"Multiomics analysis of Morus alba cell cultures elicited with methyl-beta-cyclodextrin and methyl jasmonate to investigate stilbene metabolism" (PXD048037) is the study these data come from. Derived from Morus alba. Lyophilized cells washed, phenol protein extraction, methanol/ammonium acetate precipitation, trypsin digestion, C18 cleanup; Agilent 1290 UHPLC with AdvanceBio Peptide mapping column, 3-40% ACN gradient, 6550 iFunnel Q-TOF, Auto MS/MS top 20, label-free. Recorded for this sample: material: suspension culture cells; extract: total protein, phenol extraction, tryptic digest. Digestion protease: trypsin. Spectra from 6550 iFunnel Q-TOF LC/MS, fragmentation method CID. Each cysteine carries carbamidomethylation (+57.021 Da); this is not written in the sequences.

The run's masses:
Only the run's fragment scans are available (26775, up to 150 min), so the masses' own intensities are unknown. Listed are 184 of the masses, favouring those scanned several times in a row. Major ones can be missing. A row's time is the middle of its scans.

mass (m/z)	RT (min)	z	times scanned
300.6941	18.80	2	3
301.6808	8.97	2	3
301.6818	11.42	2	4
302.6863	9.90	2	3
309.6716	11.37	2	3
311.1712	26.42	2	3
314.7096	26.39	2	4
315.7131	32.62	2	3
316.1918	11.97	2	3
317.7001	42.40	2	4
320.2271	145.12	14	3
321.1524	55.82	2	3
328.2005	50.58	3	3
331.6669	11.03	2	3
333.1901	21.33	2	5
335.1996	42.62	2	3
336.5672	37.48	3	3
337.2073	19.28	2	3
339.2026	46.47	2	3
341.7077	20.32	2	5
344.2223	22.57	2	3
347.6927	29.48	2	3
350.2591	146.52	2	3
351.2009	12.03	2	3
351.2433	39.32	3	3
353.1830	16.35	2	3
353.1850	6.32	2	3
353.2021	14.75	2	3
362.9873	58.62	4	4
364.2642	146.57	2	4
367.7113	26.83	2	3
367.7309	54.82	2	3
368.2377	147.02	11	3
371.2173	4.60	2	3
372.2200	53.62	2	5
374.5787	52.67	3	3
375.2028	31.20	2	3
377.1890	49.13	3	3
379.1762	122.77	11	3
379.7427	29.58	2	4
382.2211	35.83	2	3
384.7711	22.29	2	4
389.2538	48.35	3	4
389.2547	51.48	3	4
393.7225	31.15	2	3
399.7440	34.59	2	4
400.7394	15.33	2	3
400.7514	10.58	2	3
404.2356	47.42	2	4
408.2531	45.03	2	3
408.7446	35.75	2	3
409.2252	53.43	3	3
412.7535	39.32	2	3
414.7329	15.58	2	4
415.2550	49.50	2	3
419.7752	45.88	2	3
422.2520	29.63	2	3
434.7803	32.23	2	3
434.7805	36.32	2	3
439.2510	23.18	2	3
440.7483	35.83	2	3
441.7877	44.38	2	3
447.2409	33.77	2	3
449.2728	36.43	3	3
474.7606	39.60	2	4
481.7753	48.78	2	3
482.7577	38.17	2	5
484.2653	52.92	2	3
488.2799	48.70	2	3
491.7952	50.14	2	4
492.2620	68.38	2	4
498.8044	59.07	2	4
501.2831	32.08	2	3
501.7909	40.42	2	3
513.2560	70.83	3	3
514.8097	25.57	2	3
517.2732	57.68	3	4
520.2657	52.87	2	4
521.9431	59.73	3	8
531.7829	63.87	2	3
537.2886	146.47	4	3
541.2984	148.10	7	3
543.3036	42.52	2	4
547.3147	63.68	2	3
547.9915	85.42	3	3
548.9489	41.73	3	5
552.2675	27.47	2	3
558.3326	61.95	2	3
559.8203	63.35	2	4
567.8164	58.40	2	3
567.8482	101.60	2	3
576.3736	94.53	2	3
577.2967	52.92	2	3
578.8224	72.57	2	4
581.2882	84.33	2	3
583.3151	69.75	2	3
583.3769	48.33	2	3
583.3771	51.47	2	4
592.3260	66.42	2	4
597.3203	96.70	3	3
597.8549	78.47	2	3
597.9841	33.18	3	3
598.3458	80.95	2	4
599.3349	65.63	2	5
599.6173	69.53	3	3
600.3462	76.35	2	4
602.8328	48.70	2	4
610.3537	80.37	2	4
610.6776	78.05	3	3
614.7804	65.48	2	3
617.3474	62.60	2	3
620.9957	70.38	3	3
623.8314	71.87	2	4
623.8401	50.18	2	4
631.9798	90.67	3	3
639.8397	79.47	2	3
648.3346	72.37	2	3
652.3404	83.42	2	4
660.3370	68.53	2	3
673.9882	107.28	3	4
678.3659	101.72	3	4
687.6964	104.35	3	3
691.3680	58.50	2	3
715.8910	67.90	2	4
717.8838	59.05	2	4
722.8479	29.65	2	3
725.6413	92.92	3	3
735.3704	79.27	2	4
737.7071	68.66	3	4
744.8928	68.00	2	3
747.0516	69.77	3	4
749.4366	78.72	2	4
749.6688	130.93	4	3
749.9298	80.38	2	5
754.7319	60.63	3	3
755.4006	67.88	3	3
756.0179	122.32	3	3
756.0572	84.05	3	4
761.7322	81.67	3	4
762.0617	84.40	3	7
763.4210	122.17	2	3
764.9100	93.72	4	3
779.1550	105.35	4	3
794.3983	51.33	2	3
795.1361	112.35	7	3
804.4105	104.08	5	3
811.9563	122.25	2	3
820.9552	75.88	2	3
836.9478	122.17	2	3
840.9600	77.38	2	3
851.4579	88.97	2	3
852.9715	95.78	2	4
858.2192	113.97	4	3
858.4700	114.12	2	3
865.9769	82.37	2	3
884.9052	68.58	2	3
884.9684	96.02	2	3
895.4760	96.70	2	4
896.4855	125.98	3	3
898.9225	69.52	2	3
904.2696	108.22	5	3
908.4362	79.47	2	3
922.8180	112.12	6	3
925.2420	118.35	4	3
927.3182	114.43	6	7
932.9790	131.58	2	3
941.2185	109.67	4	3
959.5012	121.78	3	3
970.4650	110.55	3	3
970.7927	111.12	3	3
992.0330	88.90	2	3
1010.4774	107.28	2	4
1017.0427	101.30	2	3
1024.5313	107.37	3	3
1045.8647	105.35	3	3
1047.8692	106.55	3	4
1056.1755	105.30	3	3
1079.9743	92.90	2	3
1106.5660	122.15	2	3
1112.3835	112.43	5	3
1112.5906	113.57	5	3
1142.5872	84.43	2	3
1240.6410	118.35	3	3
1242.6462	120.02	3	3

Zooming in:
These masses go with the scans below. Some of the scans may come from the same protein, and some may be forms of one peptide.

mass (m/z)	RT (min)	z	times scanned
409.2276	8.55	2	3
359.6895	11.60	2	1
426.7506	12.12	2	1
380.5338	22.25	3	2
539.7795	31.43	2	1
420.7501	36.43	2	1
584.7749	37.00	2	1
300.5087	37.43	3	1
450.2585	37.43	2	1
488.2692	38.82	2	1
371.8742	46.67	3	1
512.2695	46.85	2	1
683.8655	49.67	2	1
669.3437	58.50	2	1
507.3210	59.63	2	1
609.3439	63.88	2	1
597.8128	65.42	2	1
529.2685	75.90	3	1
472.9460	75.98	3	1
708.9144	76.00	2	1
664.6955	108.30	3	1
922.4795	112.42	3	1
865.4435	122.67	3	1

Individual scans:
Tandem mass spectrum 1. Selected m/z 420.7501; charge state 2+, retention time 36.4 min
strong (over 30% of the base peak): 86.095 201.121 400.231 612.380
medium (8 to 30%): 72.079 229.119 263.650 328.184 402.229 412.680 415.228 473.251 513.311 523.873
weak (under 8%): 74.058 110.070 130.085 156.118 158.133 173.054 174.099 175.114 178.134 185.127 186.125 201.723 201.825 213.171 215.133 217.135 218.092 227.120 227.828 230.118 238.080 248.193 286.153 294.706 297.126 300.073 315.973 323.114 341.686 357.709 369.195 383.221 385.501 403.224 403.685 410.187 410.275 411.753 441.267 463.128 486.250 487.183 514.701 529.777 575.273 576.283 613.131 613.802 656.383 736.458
Assignment: DIVIPQR
Assignment confidence: 55%
Alternatives: none
From: 14-3-3 protein 4 (L484_008661, W9RXJ7, Morus notabilis), if the peptide is right
Labelled peaks: 72.079: V immonium, 86.095: L/I immonium, 201.121: a2, 229.119: b2, 286.153: y2-NH3, 328.184: b3, 400.231: y3, 441.267: b4, 513.311: y4, 612.380: y5

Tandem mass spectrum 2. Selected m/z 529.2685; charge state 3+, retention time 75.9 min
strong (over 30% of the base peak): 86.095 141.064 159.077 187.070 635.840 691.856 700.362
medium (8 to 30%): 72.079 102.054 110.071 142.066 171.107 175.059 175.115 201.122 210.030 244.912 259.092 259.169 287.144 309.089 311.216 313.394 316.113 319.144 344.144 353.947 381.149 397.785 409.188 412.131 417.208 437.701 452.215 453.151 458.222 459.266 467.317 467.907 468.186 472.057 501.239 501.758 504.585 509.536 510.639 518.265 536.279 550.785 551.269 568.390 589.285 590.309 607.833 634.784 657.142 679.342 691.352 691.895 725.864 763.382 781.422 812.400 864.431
Assignment: GEEGLVHFQWLDR
Assignment confidence: 90%
Alternatives: none
From: Proteasomal ubiquitin receptor ADRM1 (L484_008205, W9RVF6, Morus notabilis)
Labelled peaks: 72.079: V immonium, 86.095: L/I immonium, 102.054: E immonium, 110.071: H immonium, 159.077: a2, 187.070: b2, 259.092: int(EE), 316.113: b3, 550.785: y8++, 635.840: y10++, 691.352: y11-H2O++, 691.856: y11-NH3++, 700.362: y11++, 864.431: y6

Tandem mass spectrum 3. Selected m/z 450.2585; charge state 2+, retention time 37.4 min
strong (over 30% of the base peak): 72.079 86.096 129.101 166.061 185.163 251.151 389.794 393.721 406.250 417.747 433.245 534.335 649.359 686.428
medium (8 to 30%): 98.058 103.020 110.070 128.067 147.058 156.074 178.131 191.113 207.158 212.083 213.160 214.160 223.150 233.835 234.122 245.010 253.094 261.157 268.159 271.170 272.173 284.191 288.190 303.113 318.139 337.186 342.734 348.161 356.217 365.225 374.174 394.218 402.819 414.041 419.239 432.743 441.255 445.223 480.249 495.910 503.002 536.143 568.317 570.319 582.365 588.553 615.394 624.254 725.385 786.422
Assignment: IHDVFIR
Assignment confidence: 85%
Alternatives: none
From: Putative aldo-keto reductase 1 (L484_024588, W9RQW4, Morus notabilis)
Labelled peaks: 72.079: V immonium, 86.096: L/I immonium, 110.070: H immonium, 223.150: a2, 251.151: b2, 271.170: y2-NH3, 348.161: b3-H2O, 393.721: y6++, 441.255: precursor-H2O++, 534.335: y4, 649.359: y5, 725.385: b6, 786.422: y6

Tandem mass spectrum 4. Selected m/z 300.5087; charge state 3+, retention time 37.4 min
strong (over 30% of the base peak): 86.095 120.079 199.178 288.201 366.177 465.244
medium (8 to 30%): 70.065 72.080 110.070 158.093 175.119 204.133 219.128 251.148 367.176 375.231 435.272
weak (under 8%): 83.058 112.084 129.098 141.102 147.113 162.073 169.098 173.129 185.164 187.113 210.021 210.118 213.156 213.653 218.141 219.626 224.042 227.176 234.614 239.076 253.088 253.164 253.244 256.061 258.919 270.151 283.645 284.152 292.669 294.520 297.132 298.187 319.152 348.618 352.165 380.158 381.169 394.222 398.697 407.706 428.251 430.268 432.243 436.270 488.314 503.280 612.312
Assignment: IHDVFIR
Assignment confidence: 90%
Alternatives: none
From: Putative aldo-keto reductase 1 (L484_024588, W9RQW4, Morus notabilis)
Labelled peaks: 72.080: V immonium, 86.095: L/I immonium, 110.070: H immonium, 120.079: F immonium, 158.093: y1-NH3, 175.119: y1, 218.141: y3++, 251.148: b2, 288.201: y2, 366.177: b3, 435.272: y3, 465.244: b4, 612.312: b5

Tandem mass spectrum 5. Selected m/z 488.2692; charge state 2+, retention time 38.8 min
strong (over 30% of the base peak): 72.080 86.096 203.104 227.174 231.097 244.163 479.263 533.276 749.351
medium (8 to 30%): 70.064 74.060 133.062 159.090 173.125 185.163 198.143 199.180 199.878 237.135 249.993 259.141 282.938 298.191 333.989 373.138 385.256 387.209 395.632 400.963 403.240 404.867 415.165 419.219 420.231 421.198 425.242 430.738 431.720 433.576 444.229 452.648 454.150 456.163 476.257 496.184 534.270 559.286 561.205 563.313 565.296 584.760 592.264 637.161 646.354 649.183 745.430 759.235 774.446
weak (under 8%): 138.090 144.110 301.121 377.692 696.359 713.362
Assignment: ETVIGTMPK
Assignment confidence: 90%
Alternatives: none
From: Thioredoxin M3 (L484_027517, W9RYA9, Morus notabilis)
Labelled peaks: 70.064: P immonium, 72.080: V immonium, 74.060: T immonium, 86.096: L/I immonium, 203.104: a2, 231.097: b2, 244.163: y2, 425.242: b4-H2O, 476.257: y4, 479.263: precursor-H2O++, 533.276: y5, 646.354: y6, 745.430: y7

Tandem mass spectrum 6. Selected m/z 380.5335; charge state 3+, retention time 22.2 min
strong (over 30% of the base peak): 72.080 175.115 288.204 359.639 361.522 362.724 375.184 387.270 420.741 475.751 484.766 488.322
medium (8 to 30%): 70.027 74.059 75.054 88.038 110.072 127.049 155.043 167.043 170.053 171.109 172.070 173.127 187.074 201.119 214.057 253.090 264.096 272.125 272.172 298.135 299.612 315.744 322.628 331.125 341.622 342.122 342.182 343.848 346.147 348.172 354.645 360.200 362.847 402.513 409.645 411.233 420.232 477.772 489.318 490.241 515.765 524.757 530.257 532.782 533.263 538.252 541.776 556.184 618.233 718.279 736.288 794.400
Assignment: GNEDHVTVIR
Assignment confidence: 99%
Alternatives: none
From: a variant or close relative of 14-3-3 protein 4 (L484_008661, W9RXJ7, Morus notabilis)
Labelled peaks: 72.080: V immonium, 74.059: T immonium, 88.038: D immonium, 110.072: H immonium, 155.043: b2-NH3, 172.070: b2, 175.115: y1, 288.204: y2, 361.522: y9+++, 362.724: y6++, 387.270: y3, 411.233: y7-H2O++, 420.232: y7++, 475.751: y8-H2O++, 484.766: y8++, 488.322: y4, 532.782: y9-H2O++, 533.263: y9-NH3++, 541.776: y9++, 736.288: b7-NH3

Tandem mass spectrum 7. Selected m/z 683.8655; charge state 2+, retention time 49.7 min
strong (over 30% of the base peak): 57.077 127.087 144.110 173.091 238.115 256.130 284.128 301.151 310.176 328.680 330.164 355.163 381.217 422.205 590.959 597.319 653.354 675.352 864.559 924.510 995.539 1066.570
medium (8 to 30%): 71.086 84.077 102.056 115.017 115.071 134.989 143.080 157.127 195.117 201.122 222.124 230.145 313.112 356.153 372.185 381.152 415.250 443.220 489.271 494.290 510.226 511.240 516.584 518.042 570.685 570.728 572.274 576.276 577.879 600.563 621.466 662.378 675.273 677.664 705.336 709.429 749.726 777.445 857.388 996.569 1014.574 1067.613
Assignment: K(carb)EAAESTLLAYK
Assignment confidence: 90%
Alternatives: none
From: 14-3-3 protein 4 (L484_008661, W9RXJ7, Morus notabilis)
Labelled peaks: 102.056: E immonium, 144.110: a1, 284.128: b2-NH3, 301.151: b2, 310.176: y2, 355.163: b3-NH3, 372.185: b3, 381.217: y3, 443.220: b4, 489.271: y9-H2O++, 494.290: y4, 572.274: b5, 675.352: precursor-NH3++, 777.445: y7-H2O, 924.510: y8, 995.539: y9, 1066.570: y10

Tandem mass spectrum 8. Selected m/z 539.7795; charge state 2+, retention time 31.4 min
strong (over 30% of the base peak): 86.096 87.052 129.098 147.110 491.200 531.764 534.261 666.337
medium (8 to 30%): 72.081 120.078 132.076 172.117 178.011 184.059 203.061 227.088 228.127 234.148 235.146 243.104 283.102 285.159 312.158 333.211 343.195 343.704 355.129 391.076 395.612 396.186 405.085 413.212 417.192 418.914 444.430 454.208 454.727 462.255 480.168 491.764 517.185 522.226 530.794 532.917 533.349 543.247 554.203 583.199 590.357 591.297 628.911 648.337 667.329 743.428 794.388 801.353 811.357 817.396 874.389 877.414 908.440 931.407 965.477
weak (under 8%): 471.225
Assignment: LGNQGFEVSK
Assignment confidence: 99%
Alternatives: none
From: Putative aldo-keto reductase 1 (L484_024588, W9RQW4, Morus notabilis)
Labelled peaks: 72.081: V immonium, 86.096: L/I immonium, 147.110: y1, 234.148: y2, 285.159: b3, 333.211: y3, 396.186: b4-NH3, 413.212: b4, 454.727: y8++, 462.255: y4, 648.337: y6-H2O, 666.337: y6, 908.440: y8, 965.477: y9

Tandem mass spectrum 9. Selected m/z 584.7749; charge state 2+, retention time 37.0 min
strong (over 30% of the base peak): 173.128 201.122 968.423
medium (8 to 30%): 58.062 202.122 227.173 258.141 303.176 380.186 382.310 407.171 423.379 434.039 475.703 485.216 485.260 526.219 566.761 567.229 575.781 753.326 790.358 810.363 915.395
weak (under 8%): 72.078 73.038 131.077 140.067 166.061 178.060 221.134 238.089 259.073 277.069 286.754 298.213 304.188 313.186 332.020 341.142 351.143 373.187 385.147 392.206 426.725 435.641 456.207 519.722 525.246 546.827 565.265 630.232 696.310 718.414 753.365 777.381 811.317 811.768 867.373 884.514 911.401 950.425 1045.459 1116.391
Assignment: TVGTGGMFDQR
Assignment confidence: 99%
Alternatives: none
From: Single-stranded DNA-binding protein (L484_006897, W9S301, Morus notabilis)
Labelled peaks: 72.078: V immonium, 173.128: a2, 201.122: b2, 258.141: b3, 303.176: y2, 456.207: y8++, 475.703: y9-H2O++, 525.246: y10-H2O++, 565.265: y4, 696.310: y5, 753.326: y6, 810.363: y7, 911.401: y8, 950.425: y9-H2O, 968.423: y9

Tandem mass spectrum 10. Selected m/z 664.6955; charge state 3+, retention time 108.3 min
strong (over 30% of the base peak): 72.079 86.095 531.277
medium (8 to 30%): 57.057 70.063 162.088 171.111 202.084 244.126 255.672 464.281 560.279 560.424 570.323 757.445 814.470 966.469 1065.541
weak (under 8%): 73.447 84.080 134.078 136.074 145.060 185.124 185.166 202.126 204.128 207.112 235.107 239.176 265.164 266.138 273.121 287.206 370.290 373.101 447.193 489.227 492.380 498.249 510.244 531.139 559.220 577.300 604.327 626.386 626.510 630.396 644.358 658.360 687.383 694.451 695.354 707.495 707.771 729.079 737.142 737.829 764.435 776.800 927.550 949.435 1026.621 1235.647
Assignment: ANNFLYVSGVLGLIPETGK
Assignment confidence: 90%
Alternatives: none
From: Uncharacterized protein (L484_017847, W9R0G1, Morus notabilis)
Labelled peaks: 70.063: P immonium, 72.079: V immonium, 84.080: K-NH3 immonium, 86.095: L/I immonium, 136.074: Y immonium, 145.060: int(SG), 171.111: int(LG), 266.138: y5++, 447.193: b4, 464.281: y9++, 531.277: y5, 560.279: b5, 644.358: y6, 757.445: y7, 764.435: y15-H2O++, 814.470: y8, 927.550: y9, 949.435: b9-NH3, 966.469: b9, 1026.621: y10, 1065.541: b10, 1235.647: b12

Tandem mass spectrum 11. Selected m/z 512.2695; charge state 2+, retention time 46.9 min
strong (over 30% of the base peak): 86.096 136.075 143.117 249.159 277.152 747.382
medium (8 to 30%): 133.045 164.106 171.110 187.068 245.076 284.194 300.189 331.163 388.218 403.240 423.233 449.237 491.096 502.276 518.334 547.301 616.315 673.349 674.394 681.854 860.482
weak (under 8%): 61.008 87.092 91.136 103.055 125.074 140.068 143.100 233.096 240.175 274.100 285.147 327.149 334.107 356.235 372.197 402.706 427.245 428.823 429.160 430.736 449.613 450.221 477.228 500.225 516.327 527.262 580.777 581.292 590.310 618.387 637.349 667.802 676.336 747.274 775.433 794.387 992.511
Assignment: YIAEICVR
Assignment confidence: 98%
Alternatives: none
From: Single-stranded DNA-binding protein (L484_006897, W9S301, Morus notabilis)
Labelled peaks: 86.096: L/I immonium, 136.075: Y immonium, 249.159: a2, 277.152: b2, 430.736: y7++, 449.237: a4, 477.228: b4, 547.301: y4, 590.310: b5, 676.336: y5, 747.382: y6, 860.482: y7

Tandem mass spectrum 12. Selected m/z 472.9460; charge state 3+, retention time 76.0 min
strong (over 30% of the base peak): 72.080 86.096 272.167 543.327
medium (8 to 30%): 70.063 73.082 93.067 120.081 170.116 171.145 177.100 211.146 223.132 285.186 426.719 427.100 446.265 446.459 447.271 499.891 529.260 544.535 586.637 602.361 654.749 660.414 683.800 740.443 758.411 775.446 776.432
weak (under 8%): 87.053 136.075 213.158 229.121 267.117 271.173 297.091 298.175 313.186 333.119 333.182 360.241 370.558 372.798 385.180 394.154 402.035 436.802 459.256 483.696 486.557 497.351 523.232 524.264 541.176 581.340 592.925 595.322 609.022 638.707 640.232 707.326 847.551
Assignment: (carb)-VLKLYDVPLSAR
Assignment confidence: 45%
Alternatives: VLK(carb)LYDVPLSAR, probability 30%
The fragments leave the site open.
From: Monothiol glutaredoxin-S15 (L484_005131, W9QF66, Morus notabilis), if the peptide is right
Labelled peaks under the best match: 70.063: P immonium, 72.080: V immonium, 73.082: V immonium 13C, 86.096: L/I immonium, 136.075: Y immonium, 211.146: int(PL), 272.167: y5++, 313.186: y6-NH3++, 333.182: y3, 446.265: y4, 497.351: b4, 543.327: y5, 581.340: y10++, 660.414: b5, 758.411: b6-NH3, 775.446: b6

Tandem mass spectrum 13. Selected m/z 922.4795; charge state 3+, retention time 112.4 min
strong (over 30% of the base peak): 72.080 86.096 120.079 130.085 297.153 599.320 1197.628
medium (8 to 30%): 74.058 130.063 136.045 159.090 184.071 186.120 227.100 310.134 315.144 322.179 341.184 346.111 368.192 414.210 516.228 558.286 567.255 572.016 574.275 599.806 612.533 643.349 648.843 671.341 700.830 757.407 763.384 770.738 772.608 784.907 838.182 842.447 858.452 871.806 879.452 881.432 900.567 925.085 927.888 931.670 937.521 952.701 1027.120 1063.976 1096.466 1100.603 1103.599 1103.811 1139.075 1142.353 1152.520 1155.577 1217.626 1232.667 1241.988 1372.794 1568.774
Assignment: GAASVEGVEAK(carb)LWQVPETLPDEVLGK
Assignment confidence: 30%
Alternatives: none
From: NAD(P)H dehydrogenase (quinone) (L484_004996, W9S6S3, Morus notabilis), if the peptide is right
Labelled peaks: 72.080: V immonium, 86.096: L/I immonium, 130.085: y1-NH3, 159.090: W immonium, 368.192: b5-H2O, 414.210: int(WQV), 599.320: y11++, 648.843: y12++, 671.341: b8, 757.407: y7, 784.907: b15++, 1100.603: y10, 1197.628: y11

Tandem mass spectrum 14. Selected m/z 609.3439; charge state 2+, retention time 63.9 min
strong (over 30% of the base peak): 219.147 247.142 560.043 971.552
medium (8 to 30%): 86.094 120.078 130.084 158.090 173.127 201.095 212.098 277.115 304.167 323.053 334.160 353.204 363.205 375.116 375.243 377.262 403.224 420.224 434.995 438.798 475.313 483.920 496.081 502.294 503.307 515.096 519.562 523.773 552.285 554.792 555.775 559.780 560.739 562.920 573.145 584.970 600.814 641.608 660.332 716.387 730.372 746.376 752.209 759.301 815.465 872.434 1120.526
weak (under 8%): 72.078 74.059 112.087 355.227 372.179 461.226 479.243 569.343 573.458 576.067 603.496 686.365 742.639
Assignment: FVGVVDVINQK
Assignment confidence: 90%
Alternatives: none
From: Bifunctional aspartokinase/homoserine dehydrogenase (L484_012623, W9SHL2, Morus notabilis)
Labelled peaks: 72.078: V immonium, 86.094: L/I immonium, 120.078: F immonium, 219.147: a2, 247.142: b2, 304.167: b3, 502.294: b5, 716.387: b7, 815.465: y7, 971.552: y9

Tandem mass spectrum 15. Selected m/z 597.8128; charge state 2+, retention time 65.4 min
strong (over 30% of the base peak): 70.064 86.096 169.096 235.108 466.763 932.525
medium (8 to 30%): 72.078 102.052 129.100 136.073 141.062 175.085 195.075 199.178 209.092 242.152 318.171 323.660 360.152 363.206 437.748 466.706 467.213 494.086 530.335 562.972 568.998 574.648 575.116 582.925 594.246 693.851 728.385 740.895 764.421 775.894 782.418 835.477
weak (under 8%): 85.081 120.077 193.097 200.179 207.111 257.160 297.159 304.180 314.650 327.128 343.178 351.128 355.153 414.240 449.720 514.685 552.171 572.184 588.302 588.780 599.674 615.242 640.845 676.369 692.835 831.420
Assignment: DFPAYAVLGNK
Assignment confidence: 99%
Alternatives: none
From: Subtilisin-like protease (L484_027403, W9R6D5, Morus notabilis)
Labelled peaks: 70.064: P immonium, 72.078: V immonium, 86.096: L/I immonium, 120.077: F immonium, 129.100: y1-H2O, 136.073: Y immonium, 169.096: int(PA), 235.108: a2, 257.160: y5-NH3++, 318.171: y3, 360.152: b3, 414.240: y4-NH3, 466.763: y9++, 530.335: y5, 594.246: b5, 764.421: y7, 835.477: y8, 932.525: y9

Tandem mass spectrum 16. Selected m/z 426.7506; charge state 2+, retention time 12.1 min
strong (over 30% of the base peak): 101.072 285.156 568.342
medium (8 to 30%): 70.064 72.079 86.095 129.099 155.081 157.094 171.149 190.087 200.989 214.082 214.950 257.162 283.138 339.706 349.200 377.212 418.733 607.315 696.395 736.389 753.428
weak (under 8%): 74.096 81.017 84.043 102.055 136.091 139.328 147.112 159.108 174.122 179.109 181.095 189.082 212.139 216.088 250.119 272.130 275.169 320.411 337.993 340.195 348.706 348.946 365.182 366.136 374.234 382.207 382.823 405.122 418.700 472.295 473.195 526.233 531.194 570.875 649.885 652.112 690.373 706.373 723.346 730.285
Assignment: VGQPPVQK
Assignment confidence: 99%
Alternatives: none
From: Single-stranded DNA-binding protein (L484_006897, W9S301, Morus notabilis)
Labelled peaks: 70.064: P immonium, 72.079: V immonium, 84.043: Q-NH3 immonium, 101.072: Q immonium, 129.099: a2, 147.112: y1, 157.094: b2, 257.162: a3, 275.169: y2, 283.138: int(GQP), 285.156: b3, 340.195: y6-NH3++, 348.706: y6++, 365.182: b4-NH3, 374.234: y3, 377.212: y7++, 382.207: b4, 568.342: y5, 696.395: y6, 706.373: b7, 736.389: y7-NH3, 753.428: y7

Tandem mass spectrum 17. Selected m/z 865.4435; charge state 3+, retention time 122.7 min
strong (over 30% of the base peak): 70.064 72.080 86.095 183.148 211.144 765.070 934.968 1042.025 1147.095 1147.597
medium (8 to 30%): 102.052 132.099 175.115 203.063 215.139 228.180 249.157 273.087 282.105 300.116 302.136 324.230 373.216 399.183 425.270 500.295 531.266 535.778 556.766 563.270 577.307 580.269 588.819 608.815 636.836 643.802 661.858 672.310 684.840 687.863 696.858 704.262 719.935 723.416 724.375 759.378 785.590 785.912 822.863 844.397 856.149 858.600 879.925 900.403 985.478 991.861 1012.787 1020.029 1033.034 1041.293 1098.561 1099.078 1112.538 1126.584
Assignment: SDVPIITPNELAEADGLLFGFPTR plus a sodium ion in place of a proton (+21.982 Da), site not determined
Assignment confidence: 40%
Alternatives: none
From: NAD(P)H dehydrogenase (quinone) (L484_004996, W9S6S3, Morus notabilis), if the peptide is right
Labelled peaks: 70.064: P immonium, 72.080: V immonium, 86.095: L/I immonium, 183.148: int(PI-CO), 203.063: b2, 211.144: int(PI), 215.139: int(IT), 302.136: b3, 373.216: y3, 399.183: b4, 577.307: y5, 724.375: y6, 934.968: y17++, 985.478: y18++, 1033.034: y19-H2O++, 1042.025: y19++, 1098.561: y20++, 1126.584: y10-H2O, 1147.095: y21++, 1147.597: y21++ 13C

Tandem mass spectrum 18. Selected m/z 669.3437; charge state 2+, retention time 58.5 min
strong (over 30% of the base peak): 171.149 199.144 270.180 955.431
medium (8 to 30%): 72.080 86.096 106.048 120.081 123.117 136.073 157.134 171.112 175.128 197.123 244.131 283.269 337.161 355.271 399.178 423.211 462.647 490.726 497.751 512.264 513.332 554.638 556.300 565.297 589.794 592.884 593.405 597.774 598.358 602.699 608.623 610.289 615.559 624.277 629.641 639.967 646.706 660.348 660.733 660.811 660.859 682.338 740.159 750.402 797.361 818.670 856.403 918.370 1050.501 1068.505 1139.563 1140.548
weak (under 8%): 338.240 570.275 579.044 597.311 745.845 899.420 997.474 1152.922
Assignment: no reliable match

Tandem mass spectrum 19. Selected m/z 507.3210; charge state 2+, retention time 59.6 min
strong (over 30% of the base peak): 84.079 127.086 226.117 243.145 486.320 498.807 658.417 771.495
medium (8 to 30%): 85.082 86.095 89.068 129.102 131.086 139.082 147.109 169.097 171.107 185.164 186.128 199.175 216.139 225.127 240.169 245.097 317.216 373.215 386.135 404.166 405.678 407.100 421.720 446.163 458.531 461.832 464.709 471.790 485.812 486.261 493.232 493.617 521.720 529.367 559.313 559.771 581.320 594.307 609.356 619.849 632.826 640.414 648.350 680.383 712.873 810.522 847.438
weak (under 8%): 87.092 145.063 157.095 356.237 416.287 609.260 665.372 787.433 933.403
Assignment: AK(carb)IEIVLGK
Assignment confidence: 90%
Alternatives: none
From: DNA/RNA-binding protein Alba-like domain-containing protein (L484_022390, W9QSY7, Morus notabilis)
Labelled peaks: 84.079: K-NH3 immonium, 86.095: L/I immonium, 129.102: y1-H2O, 226.117: b2-NH3, 243.145: b2, 317.216: y3, 416.287: y4, 498.807: precursor-NH3++, 529.367: y5, 581.320: b5-NH3, 640.414: y6-H2O, 658.417: y6, 771.495: y7, 810.522: b7

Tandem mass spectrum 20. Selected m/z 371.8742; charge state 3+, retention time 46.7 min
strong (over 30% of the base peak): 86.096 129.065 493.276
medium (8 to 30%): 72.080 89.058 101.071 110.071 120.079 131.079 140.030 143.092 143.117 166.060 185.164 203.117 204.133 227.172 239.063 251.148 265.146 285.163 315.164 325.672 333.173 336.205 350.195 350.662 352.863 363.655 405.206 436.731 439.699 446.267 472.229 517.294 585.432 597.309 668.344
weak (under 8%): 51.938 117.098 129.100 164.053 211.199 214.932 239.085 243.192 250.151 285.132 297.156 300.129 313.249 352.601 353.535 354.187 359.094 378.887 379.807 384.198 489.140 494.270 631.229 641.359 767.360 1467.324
Assignment: GALHFAAIEGK
Assignment confidence: 99%
Alternatives: none
From: Putative ankyrin repeat protein (L484_024564, W9RTB3, Morus notabilis)
Labelled peaks: 86.096: L/I immonium, 101.071: a2, 110.071: H immonium, 120.079: F immonium, 129.065: b2, 129.100: y1-H2O, 204.133: y2, 251.148: int(LH), 285.132: int(HF), 315.164: y3-H2O, 325.672: b7-H2O++, 333.173: y3, 352.863: y10+++, 436.731: y8++, 493.276: y9++, 517.294: y5, 597.309: b6, 668.344: b7

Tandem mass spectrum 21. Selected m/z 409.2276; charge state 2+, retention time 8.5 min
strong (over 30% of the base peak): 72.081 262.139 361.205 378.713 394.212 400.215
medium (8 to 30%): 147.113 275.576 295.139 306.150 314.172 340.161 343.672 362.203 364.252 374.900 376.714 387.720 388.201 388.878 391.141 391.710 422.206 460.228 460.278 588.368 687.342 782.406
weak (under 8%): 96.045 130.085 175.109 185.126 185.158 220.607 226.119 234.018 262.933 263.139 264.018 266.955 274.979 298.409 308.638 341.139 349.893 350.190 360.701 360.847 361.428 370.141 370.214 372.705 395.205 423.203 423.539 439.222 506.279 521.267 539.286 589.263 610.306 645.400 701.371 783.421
Assignment: unassigned

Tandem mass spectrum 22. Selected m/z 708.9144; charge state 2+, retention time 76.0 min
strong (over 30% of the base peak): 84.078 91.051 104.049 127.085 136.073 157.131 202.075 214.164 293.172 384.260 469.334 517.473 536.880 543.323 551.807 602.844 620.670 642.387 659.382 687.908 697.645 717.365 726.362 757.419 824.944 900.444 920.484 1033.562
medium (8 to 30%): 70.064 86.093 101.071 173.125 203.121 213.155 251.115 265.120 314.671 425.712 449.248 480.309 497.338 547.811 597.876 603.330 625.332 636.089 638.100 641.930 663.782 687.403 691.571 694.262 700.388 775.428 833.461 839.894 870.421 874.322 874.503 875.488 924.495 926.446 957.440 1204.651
Assignment: unassigned

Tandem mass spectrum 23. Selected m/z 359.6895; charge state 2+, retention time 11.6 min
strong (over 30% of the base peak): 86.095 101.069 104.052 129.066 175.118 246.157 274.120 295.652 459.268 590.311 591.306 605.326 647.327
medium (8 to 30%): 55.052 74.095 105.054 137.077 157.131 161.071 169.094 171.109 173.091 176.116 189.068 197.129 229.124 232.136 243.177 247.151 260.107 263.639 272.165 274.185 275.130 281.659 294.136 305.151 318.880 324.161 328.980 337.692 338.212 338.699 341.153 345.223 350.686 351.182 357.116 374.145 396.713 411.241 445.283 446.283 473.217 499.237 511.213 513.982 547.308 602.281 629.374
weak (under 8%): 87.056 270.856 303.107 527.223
Assignment: AGMNVAR
Assignment confidence: 99%
Alternatives: none
From: Pyruvate kinase (L484_023313, W9RWF7, Morus notabilis)
Labelled peaks: 87.056: N immonium, 101.069: a2, 104.052: M immonium, 105.054: M immonium 13C, 129.066: b2, 175.118: y1, 189.068: int(GM), 246.157: y2, 260.107: b3, 295.652: y5++, 345.223: y3, 350.686: precursor-H2O++, 357.116: b4-NH3, 374.145: b4, 459.268: y4, 473.217: b5, 527.223: b6-NH3, 590.311: y5, 647.327: y6

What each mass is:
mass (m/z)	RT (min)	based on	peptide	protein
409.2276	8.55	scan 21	unknown	-
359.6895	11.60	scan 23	AGMNVAR	Pyruvate kinase (W9RWF7)
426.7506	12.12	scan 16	VGQPPVQK	Single-stranded DNA-binding protein (W9S301)
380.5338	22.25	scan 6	GNEDHVTVIR	a variant or close relative of 14-3-3 protein 4 (W9RXJ7)
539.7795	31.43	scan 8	LGNQGFEVSK	Putative aldo-keto reductase 1 (W9RQW4)
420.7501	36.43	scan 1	DIVIPQR (uncertain)	14-3-3 protein 4 (W9RXJ7), if the peptide is right
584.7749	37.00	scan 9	TVGTGGMFDQR	Single-stranded DNA-binding protein (W9S301)
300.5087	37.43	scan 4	IHDVFIR	Putative aldo-keto reductase 1 (W9RQW4)
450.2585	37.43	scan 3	IHDVFIR	Putative aldo-keto reductase 1 (W9RQW4)
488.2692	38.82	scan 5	ETVIGTMPK	Thioredoxin M3 (W9RYA9)
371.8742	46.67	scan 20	GALHFAAIEGK	Putative ankyrin repeat protein (W9RTB3)
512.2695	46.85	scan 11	YIAEICVR	Single-stranded DNA-binding protein (W9S301)
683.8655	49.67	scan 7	K(carb)EAAESTLLAYK	14-3-3 protein 4 (W9RXJ7)
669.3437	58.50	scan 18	unknown	-
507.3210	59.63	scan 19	AK(carb)IEIVLGK	DNA/RNA-binding protein Alba-like domain-containing protein (W9QSY7)
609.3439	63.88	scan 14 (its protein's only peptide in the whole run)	FVGVVDVINQK	Bifunctional aspartokinase/homoserine dehydrogenase (W9SHL2) (rests on one peptide)
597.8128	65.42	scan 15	DFPAYAVLGNK	Subtilisin-like protease (W9R6D5)
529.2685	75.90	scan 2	GEEGLVHFQWLDR	Proteasomal ubiquitin receptor ADRM1 (W9RVF6)
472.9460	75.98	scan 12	(carb)-VLKLYDVPLSAR (only a guess)	Monothiol glutaredoxin-S15 (W9QF66), if the peptide is right
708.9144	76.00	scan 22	unknown	-
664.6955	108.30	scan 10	ANNFLYVSGVLGLIPETGK	Uncharacterized protein (W9R0G1)
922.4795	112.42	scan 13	GAASVEGVEAK(carb)LWQVPETLPDEVLGK (only a guess)	NAD(P)H dehydrogenase (quinone) (W9S6S3), if the peptide is right
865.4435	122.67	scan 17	SDVPIITPNELAEADGLLFGFPTR and a sodium ion in place of a proton (+21.982 Da), position not fixed by the fragments (only a guess)	NAD(P)H dehydrogenase (quinone) (W9S6S3), if the peptide is right

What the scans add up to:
- Scans 3, 4 and 8: 2 peptides of Putative aldo-keto reductase 1 (L484_024588, W9RQW4, Morus notabilis). These scans cover residues 13-22 and 325-331 of its 694 residues.
- Scans 6 and 7: 2 peptides of 14-3-3 protein 4 (L484_008661, W9RXJ7, Morus notabilis) or of its close relatives. Scan 1 may belong here too.
- Scans 9, 11 and 16: 3 peptides of Single-stranded DNA-binding protein (L484_006897, W9S301, Morus notabilis). These scans cover residues 92-99, 111-121 and 179-186 of its 337 residues.